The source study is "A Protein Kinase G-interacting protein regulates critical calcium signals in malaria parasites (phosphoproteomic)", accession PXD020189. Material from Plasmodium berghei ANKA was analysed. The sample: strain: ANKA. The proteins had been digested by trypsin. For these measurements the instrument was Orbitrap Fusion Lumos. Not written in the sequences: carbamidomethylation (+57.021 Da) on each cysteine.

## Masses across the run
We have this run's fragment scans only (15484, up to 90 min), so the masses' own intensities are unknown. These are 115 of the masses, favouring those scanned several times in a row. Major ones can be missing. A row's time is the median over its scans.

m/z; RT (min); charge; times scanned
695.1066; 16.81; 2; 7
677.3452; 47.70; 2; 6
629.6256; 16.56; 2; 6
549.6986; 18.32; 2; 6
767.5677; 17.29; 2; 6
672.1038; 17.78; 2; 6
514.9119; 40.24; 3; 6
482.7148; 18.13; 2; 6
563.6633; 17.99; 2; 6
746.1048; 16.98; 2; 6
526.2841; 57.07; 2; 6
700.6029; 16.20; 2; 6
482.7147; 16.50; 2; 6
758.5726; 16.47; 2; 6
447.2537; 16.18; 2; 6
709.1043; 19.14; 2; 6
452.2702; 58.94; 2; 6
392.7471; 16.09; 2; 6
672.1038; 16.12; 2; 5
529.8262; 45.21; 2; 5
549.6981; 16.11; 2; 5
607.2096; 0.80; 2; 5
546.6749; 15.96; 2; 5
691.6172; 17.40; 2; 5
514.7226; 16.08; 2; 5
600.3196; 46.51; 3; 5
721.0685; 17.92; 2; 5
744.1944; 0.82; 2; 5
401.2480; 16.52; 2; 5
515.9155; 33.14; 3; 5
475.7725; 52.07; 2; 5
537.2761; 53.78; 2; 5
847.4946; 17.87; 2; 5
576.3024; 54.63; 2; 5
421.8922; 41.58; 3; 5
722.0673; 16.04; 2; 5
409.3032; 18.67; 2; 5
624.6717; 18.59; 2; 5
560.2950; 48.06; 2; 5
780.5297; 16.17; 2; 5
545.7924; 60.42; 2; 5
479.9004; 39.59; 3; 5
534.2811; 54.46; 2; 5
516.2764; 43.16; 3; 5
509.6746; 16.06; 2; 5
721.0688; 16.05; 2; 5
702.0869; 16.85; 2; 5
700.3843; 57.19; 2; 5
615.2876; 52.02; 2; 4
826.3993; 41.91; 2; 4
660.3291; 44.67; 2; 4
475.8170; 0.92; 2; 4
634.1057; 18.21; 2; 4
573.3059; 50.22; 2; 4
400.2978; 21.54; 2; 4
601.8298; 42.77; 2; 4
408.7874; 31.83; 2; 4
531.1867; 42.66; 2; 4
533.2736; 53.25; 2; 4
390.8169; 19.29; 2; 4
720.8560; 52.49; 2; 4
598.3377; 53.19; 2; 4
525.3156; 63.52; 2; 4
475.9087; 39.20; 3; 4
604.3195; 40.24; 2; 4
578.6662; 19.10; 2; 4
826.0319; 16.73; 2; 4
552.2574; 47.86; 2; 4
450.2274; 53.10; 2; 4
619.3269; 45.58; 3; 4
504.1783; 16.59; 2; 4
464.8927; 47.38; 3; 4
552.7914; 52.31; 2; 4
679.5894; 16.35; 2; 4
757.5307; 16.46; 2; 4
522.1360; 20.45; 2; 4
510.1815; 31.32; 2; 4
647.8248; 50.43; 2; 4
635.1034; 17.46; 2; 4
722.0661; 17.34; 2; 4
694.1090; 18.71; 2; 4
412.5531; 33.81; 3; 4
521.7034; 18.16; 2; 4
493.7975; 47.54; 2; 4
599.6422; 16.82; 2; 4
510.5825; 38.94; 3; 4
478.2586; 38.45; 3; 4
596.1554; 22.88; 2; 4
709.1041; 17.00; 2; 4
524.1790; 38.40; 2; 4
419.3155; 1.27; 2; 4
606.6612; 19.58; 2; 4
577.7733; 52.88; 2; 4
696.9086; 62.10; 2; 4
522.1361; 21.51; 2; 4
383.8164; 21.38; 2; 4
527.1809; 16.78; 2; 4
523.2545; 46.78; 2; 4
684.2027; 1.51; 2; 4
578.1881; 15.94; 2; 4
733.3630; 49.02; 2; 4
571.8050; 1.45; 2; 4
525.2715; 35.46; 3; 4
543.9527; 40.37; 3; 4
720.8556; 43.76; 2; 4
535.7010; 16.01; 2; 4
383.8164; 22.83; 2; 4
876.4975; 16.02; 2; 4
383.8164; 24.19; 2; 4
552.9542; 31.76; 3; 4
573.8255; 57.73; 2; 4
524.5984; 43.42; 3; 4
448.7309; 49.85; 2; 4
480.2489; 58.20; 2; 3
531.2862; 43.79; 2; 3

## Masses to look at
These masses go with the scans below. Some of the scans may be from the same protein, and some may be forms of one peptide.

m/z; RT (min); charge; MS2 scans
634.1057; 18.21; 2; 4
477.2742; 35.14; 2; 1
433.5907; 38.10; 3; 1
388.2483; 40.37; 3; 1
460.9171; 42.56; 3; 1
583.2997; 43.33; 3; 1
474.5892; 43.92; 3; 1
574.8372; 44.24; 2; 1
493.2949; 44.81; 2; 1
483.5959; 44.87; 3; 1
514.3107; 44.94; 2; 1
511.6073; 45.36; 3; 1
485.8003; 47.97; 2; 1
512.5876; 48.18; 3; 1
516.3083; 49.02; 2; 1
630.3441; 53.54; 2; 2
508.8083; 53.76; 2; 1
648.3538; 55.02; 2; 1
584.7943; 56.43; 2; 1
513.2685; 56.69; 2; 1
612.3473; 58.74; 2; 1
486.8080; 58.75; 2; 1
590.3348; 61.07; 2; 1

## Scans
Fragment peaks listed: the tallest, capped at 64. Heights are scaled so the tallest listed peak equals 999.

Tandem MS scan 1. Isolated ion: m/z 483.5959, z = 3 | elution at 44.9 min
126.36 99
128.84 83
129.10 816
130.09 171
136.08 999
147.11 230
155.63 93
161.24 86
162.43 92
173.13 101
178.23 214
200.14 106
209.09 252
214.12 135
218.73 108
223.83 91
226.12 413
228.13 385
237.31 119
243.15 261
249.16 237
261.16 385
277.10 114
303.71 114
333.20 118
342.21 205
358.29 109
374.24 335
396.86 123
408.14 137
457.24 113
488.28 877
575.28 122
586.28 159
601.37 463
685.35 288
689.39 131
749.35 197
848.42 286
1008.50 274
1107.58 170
Best candidate: VNKVDEYINLNK
Est. probability: 99%
Alternative assignments: none in contention
Fragment matches:
imm Y 136.08
y4 488.28
y1-H2O 129.10
y5 601.37
internal IN 228.13
y2 261.16
y3 374.24
b6 685.35
b7 848.42
y8 1008.50
y2-H2O 243.15
y1 147.11
b3 342.21
y1-NH3 130.09
internal DEY 408.14
b2 214.12
internal NKVD 457.24
internal IN-CO 200.14

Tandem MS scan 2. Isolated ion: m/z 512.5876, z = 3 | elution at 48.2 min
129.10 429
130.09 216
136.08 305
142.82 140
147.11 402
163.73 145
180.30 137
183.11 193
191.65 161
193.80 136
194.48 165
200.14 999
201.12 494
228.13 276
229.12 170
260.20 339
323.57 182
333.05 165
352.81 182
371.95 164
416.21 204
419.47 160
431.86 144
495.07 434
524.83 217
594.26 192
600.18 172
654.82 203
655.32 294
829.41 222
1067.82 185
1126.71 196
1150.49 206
Best candidate: NIDINHNYYELK
Est. probability: 85%
Alternative assignments: none in contention
Fragment matches:
a2 200.14
y1-H2O 129.10
y1 147.11
y2 260.20
imm Y 136.08
y10²⁺ 13C 655.32
b2 228.13
y6 829.41
y1-NH3 130.09
y10²⁺ 654.82

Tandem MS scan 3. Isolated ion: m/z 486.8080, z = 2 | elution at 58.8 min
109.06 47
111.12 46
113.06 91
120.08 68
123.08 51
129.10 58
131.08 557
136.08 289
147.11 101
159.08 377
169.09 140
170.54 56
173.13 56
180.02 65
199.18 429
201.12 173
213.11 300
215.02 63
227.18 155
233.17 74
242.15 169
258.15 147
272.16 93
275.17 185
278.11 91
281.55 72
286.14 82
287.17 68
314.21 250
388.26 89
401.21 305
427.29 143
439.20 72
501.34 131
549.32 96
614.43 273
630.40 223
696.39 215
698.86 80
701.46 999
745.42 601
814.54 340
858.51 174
Best candidate: SAISLLIQK
Est. probability: 99%
Alternative assignments: none in contention
Fragment matches:
y6 701.46
a2 131.08
internal LL-CO 199.18
b2 159.08
y7 814.54
y5 614.43
internal ISL 314.21
y2 275.17
internal IS 201.12
internal IQ 242.15
internal LL 227.18
y2-NH3 258.15
internal ISLL 427.29
y4 501.34
y1 147.11
b3 272.16
y3 388.26
y1-H2O 129.10
internal IS-CO 173.13

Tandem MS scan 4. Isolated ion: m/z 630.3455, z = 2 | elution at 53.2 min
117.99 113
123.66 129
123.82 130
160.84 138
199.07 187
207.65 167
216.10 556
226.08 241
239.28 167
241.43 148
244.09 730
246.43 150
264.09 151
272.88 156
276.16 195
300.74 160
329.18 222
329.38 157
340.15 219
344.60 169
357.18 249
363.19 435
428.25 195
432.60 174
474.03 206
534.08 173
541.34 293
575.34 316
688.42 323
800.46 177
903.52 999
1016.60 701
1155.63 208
Best candidate: NELSQIVISEK
Est. probability: 99%
Alternative assignments: none in contention
Fragment matches:
y8 903.52
b2 244.09
y9 1016.60
a2 216.10
y3 363.19
y6 688.42
y5 575.34
b3 357.18
b2-H2O 226.08
a3 329.18
b3-NH3 340.15
internal SQIV 428.25
y2 276.16

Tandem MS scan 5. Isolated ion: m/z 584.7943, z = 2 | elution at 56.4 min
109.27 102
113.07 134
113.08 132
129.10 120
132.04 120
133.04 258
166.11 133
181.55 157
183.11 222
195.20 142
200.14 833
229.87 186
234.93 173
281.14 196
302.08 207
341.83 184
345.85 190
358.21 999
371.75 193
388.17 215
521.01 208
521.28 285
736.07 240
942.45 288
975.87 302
Best candidate: NLCFIYPNK
Est. probability: 90%
Alternative assignments: none in contention
Fragment matches:
y3 358.21
a2 200.14
y4 521.28
imm C(cam) 133.04
b3 388.17
y1-H2O 129.10

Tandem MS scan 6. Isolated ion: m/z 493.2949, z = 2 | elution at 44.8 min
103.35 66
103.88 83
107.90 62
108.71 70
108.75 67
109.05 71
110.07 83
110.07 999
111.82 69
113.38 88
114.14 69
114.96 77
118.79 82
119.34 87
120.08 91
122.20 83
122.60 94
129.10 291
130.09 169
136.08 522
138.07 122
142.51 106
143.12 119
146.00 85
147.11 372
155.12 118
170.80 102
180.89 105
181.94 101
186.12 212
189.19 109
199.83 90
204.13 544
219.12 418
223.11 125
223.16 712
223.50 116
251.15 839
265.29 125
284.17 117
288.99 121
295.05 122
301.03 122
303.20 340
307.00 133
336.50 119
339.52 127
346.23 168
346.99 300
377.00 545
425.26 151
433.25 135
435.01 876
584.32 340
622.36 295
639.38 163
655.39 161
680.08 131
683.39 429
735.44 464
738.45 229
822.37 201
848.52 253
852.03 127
Best candidate: HLLGYVVGK
Est. probability: 99%
Alternative assignments: none in contention
Fragment matches:
imm H 110.07
b2 251.15
a2 223.16
y2 204.13
imm Y 136.08
y7 735.44
b6 683.39
y1 147.11
b5 584.32
y3 303.20
y6 622.36
y1-H2O 129.10
y8 848.52
y2-H2O 186.12
y1-NH3 130.09
b3-H2O 346.23
a6 655.39
internal LGYV 433.25

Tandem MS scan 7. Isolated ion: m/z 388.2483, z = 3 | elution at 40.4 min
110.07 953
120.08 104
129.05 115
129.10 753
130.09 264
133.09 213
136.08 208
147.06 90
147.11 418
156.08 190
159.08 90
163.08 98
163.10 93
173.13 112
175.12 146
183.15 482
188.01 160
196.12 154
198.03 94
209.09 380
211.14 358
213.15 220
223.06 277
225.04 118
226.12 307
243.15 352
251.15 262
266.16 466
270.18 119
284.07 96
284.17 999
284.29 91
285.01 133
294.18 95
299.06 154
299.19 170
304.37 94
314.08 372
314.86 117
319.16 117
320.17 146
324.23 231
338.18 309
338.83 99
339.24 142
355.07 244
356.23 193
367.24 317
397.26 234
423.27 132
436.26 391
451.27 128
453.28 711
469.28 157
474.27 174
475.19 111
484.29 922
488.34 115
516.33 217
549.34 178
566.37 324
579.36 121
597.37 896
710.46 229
Best candidate: NKPIILSLHK
Est. probability: 99%
Alternative assignments: none in contention
Fragment matches:
y2 284.17
imm H 110.07
y4 484.29
y5 597.37
y1-H2O 129.10
b4 453.28
internal PI-CO 183.15
y2-H2O 266.16
y1 147.11
b4-NH3 436.26
internal PI 211.14
b2 243.15
b5 566.37
internal SLH 338.18
b2-NH3 226.12
y1-NH3 130.09
internal LH 251.15
y3 397.26
internal PII 324.23
y6 710.46
y9-NH3²⁺ 516.33
b5-NH3 549.34
y5²⁺ 299.19
internal SLH-H2O 320.17
internal KPI 339.24
internal LSLH 451.27
y5-H2O 579.36

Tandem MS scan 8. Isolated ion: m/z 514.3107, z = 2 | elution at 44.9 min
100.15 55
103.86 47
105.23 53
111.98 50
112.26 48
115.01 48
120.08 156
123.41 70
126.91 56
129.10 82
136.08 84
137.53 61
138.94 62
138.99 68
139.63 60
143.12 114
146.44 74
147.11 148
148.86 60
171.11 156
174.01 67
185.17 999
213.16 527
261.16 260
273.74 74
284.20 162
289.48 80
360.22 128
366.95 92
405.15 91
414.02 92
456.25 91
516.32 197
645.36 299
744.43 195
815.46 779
Best candidate: LVAVEGVVNK
Est. probability: 99%
Alternative assignments: none in contention
Fragment matches:
a2 185.17
y8 815.46
b2 213.16
y6 645.36
y2 261.16
y5 516.32
y7 744.43
b3 284.20
internal VA 171.11
y1 147.11
y3 360.22
internal VA-CO 143.12
y1-H2O 129.10

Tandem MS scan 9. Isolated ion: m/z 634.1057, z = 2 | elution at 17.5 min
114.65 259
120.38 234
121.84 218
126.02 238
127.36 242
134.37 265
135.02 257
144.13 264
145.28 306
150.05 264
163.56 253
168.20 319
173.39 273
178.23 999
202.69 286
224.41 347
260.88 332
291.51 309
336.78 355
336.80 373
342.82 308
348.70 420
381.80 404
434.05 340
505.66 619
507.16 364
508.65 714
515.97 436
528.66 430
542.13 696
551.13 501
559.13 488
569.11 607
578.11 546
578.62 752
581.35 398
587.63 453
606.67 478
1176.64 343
Best candidate: no confident match

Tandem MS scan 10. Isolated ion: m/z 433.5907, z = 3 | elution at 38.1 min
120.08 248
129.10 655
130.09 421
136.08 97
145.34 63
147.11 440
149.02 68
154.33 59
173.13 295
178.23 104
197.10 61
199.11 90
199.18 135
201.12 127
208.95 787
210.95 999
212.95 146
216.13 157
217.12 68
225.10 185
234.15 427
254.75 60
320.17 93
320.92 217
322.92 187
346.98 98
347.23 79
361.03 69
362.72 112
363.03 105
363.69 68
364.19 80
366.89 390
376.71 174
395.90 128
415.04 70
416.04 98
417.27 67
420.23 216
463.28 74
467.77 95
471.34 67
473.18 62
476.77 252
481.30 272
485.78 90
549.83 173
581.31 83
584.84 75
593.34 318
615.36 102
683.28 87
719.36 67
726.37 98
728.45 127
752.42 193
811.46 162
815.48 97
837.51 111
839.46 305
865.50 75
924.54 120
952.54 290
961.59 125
Best candidate: LSHFRPTIISK
Est. probability: 99%
Alternative assignments: none in contention
Fragment matches:
y1-H2O 129.10
y1 147.11
y2 234.15
y1-NH3 130.09
y9³⁺ 366.89
y10²⁺ 593.34
b7 839.46
a2 173.13
b8 952.54
y8²⁺ 481.30
b8²⁺ 476.77
imm F 120.08
b7²⁺ 420.23
y9²⁺ 549.83
a7 811.46
y2-H2O 216.13
y10³⁺ 395.90
b2 201.12
y8 961.59
a8 924.54
b8-H2O²⁺ 467.77
b3-H2O 320.17
y3 347.23
y2-NH3 217.12

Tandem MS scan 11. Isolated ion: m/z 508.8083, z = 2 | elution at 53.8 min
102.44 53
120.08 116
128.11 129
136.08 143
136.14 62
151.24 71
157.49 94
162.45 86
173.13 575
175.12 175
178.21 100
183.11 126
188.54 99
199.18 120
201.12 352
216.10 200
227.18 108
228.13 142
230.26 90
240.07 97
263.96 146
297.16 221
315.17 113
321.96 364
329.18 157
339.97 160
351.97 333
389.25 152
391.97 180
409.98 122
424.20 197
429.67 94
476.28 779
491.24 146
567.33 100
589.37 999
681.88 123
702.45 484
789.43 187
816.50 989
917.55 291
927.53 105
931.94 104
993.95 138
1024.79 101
Best candidate: VTNLISTLR
Est. probability: 99%
Alternative assignments: none in contention
Fragment matches:
y5 589.37
y7 816.50
y4 476.28
a2 173.13
y6 702.45
b2 201.12
y8 917.55
b3-H2O 297.16
internal TN 216.10
y1 175.12
internal TNL 329.18
y3 389.25
internal NL 228.13
b2-H2O 183.11
internal LI-CO 199.18
b3 315.17
internal LI 227.18

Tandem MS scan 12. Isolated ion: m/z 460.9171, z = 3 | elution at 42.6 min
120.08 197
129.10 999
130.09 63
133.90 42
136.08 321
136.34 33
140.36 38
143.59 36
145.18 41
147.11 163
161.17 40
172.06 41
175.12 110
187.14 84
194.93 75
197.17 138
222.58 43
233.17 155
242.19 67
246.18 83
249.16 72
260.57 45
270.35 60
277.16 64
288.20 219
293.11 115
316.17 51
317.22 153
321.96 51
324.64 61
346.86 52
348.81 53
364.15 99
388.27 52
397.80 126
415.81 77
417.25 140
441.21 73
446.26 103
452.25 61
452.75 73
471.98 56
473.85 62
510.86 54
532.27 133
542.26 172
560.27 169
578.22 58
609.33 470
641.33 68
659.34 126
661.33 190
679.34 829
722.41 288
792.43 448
Best candidate: NKDTTVLYEAVK
Est. probability: 99%
Alternative assignments: none in contention
Fragment matches:
y1-H2O 129.10
y5 609.33
imm Y 136.08
y6 722.41
b5-H2O 542.26
b5 560.27
y1 147.11
y3 317.22
a5 532.27
b6 659.34
y4 446.26
internal YEA 364.15
y2 246.18
b4-H2O 441.21
b6-H2O 641.33
y1-NH3 130.09

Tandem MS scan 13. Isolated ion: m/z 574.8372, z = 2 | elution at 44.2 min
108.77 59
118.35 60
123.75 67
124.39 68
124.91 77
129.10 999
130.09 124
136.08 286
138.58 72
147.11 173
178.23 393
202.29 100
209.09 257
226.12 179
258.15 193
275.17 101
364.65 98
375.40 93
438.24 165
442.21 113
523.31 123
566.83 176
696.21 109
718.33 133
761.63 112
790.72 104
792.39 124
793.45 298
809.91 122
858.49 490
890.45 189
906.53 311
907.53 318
Best candidate: NKLELLYQK
Est. probability: 90%
Alternative assignments: none in contention
Fragment matches:
y1-H2O 129.10
y7 13C 907.53
y7 906.53
y6 793.45
imm Y 136.08
y2-NH3 258.15
b2-NH3 226.12
y1 147.11
y3 438.24
y1-NH3 130.09
y2 275.17

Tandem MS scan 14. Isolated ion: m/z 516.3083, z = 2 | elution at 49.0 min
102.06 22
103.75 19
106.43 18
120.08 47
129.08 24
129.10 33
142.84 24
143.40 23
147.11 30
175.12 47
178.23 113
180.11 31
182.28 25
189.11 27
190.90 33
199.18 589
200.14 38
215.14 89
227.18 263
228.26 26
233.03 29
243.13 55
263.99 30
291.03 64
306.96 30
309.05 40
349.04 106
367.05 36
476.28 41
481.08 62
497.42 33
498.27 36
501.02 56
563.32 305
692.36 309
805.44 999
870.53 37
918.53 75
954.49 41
Best candidate: LILESSTIR
Est. probability: 99%
Alternative assignments: none in contention
Fragment matches:
y7 805.44
a2 199.18
y6 692.36
y5 563.32
b2 227.18
internal TI 215.14
y8 918.53
internal LE 243.13
y1 175.12
y4 476.28
imm E 102.06

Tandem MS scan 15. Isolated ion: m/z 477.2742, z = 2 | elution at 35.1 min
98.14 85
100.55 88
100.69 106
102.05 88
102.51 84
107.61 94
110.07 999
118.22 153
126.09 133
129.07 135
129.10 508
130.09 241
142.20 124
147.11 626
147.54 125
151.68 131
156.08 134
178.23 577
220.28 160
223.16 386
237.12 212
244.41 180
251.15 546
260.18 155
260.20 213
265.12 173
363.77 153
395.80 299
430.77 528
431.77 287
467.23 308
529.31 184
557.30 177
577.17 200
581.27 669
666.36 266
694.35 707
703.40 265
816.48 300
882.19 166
Best candidate: HLSENLIK
Est. probability: 99%
Alternative assignments: none in contention
Fragment matches:
imm H 110.07
b6 694.35
b5 581.27
y1 147.11
b2 251.15
y1-H2O 129.10
a2 223.16
b4 467.23
y7 816.48
a6 666.36
y6 703.40
y1-NH3 130.09
y2 260.20
imm E 102.05

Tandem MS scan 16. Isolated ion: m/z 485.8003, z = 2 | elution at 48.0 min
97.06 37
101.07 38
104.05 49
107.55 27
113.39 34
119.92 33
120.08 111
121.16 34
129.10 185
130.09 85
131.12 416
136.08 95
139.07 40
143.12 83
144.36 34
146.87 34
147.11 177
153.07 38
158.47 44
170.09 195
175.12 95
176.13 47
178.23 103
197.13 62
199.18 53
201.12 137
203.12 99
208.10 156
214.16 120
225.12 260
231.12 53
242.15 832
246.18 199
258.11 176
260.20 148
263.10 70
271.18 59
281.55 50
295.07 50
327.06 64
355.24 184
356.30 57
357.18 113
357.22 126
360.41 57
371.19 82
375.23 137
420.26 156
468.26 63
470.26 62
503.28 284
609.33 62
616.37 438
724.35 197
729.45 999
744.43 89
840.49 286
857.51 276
Best candidate: IQIIQEVK
Est. probability: 99%
Alternative assignments: none in contention
Fragment matches:
y6 729.45
b2 242.15
y5 616.37
y7-NH3 840.49
y4 503.28
y7 857.51
b2-NH3 225.12
y2 246.18
y1-H2O 129.10
b3 355.24
y1 147.11
internal QE 258.11
y7-H2O²⁺ 420.26
y3 375.23
y3-H2O 357.22
a2 214.16
internal QEV 357.18
y1-NH3 130.09
internal IQE 371.19
internal IQEV 470.26
imm Q 101.07

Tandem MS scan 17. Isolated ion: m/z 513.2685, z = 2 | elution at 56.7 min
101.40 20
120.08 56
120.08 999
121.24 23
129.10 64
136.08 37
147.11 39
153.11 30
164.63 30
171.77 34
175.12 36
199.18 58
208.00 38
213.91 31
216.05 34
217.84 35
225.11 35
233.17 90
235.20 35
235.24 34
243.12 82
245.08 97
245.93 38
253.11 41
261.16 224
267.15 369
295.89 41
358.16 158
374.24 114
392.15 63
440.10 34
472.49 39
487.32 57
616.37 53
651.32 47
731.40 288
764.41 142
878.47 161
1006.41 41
Best candidate: FFDEIINK
Est. probability: 99%
Alternative assignments: none in contention
Fragment matches:
imm F 120.08
a2 267.15
y6 731.40
y2 261.16
y7 878.47
internal DEI 358.16
y3 374.24
internal DE 245.08
y1-H2O 129.10
internal FDE 392.15
y4 487.32
y5 616.37
y1 147.11

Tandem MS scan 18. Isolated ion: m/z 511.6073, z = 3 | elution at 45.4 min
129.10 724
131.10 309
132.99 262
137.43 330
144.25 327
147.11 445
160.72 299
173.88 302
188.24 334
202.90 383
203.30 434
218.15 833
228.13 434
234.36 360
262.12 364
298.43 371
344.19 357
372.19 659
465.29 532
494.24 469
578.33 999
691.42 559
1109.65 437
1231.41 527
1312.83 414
Best candidate: KNEINENINFVAK
Est. probability: 90%
Alternative assignments: none in contention
Fragment matches:
y5 578.33
y2 218.15
y1-H2O 129.10
b3 372.19
y6 691.42
y1 147.11
a3 344.19

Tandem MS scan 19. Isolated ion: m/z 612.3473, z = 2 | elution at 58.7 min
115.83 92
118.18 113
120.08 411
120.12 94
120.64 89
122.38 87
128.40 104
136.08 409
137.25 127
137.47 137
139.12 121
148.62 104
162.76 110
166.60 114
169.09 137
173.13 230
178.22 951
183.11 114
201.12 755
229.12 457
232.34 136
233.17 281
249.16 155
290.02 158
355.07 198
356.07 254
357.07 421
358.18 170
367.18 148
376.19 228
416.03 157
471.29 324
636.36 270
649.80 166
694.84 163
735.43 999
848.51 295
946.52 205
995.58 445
Best candidate: EVFIVTSSLTK
Est. probability: 90%
Alternative assignments: none in contention
Fragment matches:
y7 735.43
a2 201.12
b2 229.12
y9 995.58
imm F 120.08
y8 848.51
y6 636.36
b3 376.19
b3-H2O 358.18

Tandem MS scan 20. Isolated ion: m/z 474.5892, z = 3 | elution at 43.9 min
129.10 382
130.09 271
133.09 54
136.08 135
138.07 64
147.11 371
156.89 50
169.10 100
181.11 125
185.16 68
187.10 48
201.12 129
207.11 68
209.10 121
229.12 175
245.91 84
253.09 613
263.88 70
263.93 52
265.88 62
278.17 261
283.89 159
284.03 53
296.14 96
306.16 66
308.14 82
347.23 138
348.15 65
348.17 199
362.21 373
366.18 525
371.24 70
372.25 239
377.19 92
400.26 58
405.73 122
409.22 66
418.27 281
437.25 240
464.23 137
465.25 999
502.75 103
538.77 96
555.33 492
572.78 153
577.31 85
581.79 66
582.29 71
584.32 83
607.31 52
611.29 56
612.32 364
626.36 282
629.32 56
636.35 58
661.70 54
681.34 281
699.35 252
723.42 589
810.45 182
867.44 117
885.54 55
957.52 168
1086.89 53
Best candidate: HDLVFSPAHASLK
Est. probability: 99%
Alternative assignments: none in contention
Fragment matches:
b4 465.25
b2 253.09
y7 723.42
b3 366.18
y5 555.33
y1-H2O 129.10
y7²⁺ 362.21
y1 147.11
b5 612.32
y6 626.36
y4 418.27
b6-H2O 681.34
y1-NH3 130.09
y5²⁺ 278.17
b6 699.35
a4 437.25
b3-H2O 348.17
y8 810.45
internal DL 229.12
y9 957.52
b11-H2O²⁺ 572.78
y3 347.23
internal PAHAS 464.23
y4-NH3²⁺ 201.12
internal AH-CO 181.11
y8²⁺ 405.73
internal AH 209.10
b8 867.44
b9²⁺ 502.75
internal PA 169.10
internal HAS 296.14
internal PAHA 377.19
internal PAHASL 577.31
a5 584.32
b11²⁺ 13C 582.29
internal HASL 409.22
b11²⁺ 581.79
internal PAH 306.16
y4-H2O 400.26
b12-H2O²⁺ 629.32

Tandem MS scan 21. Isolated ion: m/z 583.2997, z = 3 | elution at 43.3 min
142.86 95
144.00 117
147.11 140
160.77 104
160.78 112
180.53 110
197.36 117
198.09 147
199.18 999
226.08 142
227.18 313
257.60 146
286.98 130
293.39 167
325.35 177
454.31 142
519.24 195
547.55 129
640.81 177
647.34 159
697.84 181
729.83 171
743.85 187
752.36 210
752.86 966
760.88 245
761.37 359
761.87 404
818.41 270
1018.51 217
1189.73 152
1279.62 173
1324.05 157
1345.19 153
Best candidate: ILQNNFEEIKENEK
Est. probability: 90%
Alternative assignments: none in contention
Fragment matches:
a2 199.18
y12-NH3²⁺ 752.86
y12²⁺ 13C 761.87
y12²⁺ 761.37
b2 227.18
y8 1018.51
y12-H2O²⁺ 752.36
y4 519.24
y10 1279.62
y5 647.34
y1 147.11

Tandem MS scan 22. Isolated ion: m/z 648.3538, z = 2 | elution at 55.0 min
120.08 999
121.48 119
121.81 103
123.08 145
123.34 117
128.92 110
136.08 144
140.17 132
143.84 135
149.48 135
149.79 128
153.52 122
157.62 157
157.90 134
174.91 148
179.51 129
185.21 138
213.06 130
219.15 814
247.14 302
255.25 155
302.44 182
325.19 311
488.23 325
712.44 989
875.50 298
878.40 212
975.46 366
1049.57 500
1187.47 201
Best candidate: VFSSYPLNIQK
Est. probability: 75%
Alternative assignments: none in contention
Fragment matches:
imm F 120.08
y6 712.44
a2 219.15
y9 1049.57
internal PLN 325.19
b2 247.14
y7 875.50
imm Y 136.08

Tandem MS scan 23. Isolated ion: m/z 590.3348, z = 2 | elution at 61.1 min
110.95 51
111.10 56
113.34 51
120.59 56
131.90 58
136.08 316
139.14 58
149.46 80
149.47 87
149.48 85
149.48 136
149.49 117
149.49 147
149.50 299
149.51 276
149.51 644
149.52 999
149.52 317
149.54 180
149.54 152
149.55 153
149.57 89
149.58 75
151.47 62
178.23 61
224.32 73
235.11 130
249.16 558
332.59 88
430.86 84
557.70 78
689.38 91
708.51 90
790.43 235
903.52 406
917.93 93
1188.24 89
Best candidate: YILTDLNLSK
Est. probability: 85%
Alternative assignments: none in contention
Fragment matches:
a2 249.16
y8 903.52
imm Y 136.08
y7 790.43
y6 689.38

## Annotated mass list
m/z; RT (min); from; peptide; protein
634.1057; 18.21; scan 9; not assigned; -
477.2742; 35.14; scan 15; HLSENLIK; Coatomer subunit gamma (A0A509AJQ1)
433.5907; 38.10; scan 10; LSHFRPTIISK; Coatomer subunit gamma (A0A509AJQ1)
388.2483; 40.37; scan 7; NKPIILSLHK; Cilia- and flagella-associated protein 52 (A0A509AT44)
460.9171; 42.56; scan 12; NKDTTVLYEAVK; Coatomer subunit gamma (A0A509AJQ1)
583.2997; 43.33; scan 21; ILQNNFEEIKENEK; DNA2/NAM7 helicase, putative (A0A509AQH2)
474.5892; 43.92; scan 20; HDLVFSPAHASLK; DNA2/NAM7 helicase, putative (A0A509AQH2)
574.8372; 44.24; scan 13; NKLELLYQK; -
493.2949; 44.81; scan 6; HLLGYVVGK; DNA2/NAM7 helicase, putative (A0A509AQH2)
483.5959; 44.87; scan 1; VNKVDEYINLNK; Patatin-like phospholipase, putative (A0A509AEJ5)
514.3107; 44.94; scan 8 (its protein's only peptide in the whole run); LVAVEGVVNK; DNA replication licensing factor MCM3 (A0A509ANU0) (rests on one peptide)
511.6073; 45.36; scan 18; KNEINENINFVAK; Patatin-like phospholipase, putative (A0A509AEJ5)
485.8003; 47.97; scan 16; IQIIQEVK; Coatomer subunit gamma (A0A509AJQ1)
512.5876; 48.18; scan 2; NIDINHNYYELK; Cilia- and flagella-associated protein 52 (A0A509AT44)
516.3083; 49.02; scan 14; LILESSTIR; Coatomer subunit gamma (A0A509AJQ1)
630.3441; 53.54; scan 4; NELSQIVISEK; DNA2/NAM7 helicase, putative (A0A509AQH2)
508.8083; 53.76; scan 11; VTNLISTLR; DNA2/NAM7 helicase, putative (A0A509AQH2)
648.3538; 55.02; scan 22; VFSSYPLNIQK (uncertain); Coatomer subunit gamma (A0A509AJQ1), if the peptide is right
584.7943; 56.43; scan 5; NLCFIYPNK; Coatomer subunit gamma (A0A509AJQ1)
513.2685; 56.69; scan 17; FFDEIINK; Patatin-like phospholipase, putative (A0A509AEJ5)
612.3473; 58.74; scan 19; EVFIVTSSLTK; Coatomer subunit gamma (A0A509AJQ1)
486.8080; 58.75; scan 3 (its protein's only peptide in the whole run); SAISLLIQK; Eukaryotic translation initiation factor 2-alpha kinase 1, putative (A0A509AVX4) (rests on one peptide)
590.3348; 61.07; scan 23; YILTDLNLSK; DNA2/NAM7 helicase, putative (A0A509AQH2)

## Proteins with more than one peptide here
- Scans 1, 17 and 18: 3 peptides of Patatin-like phospholipase, putative (PBANKA_0315300, A0A509AEJ5). These scans cover residues 1041-1053, 1141-1152 and 1248-1255 of its 1765 residues.
- Scans 2 and 7: 2 peptides of Cilia- and flagella-associated protein 52 (PBANKA_1361500, A0A509AT44). These scans cover residues 64-75 and 146-155 of its 723 residues.
- Scans 4, 6, 11, 20, 21 and 23: 6 peptides of DNA2/NAM7 helicase, putative (PBANKA_1208600, A0A509AQH2). These scans cover residues 201-213, 311-319, 365-373, 448-458, 493-506 and 1051-1060 of its 1599 residues.
- Scans 5, 10, 12, 14, 15, 16 and 19: 7 peptides of Coatomer subunit gamma (PBANKA_0903900, A0A509AJQ1). These scans cover residues 113-123, 306-317, 370-380, 434-450, 537-545 and 969-976 of its 979 residues. Scan 22 may belong here too.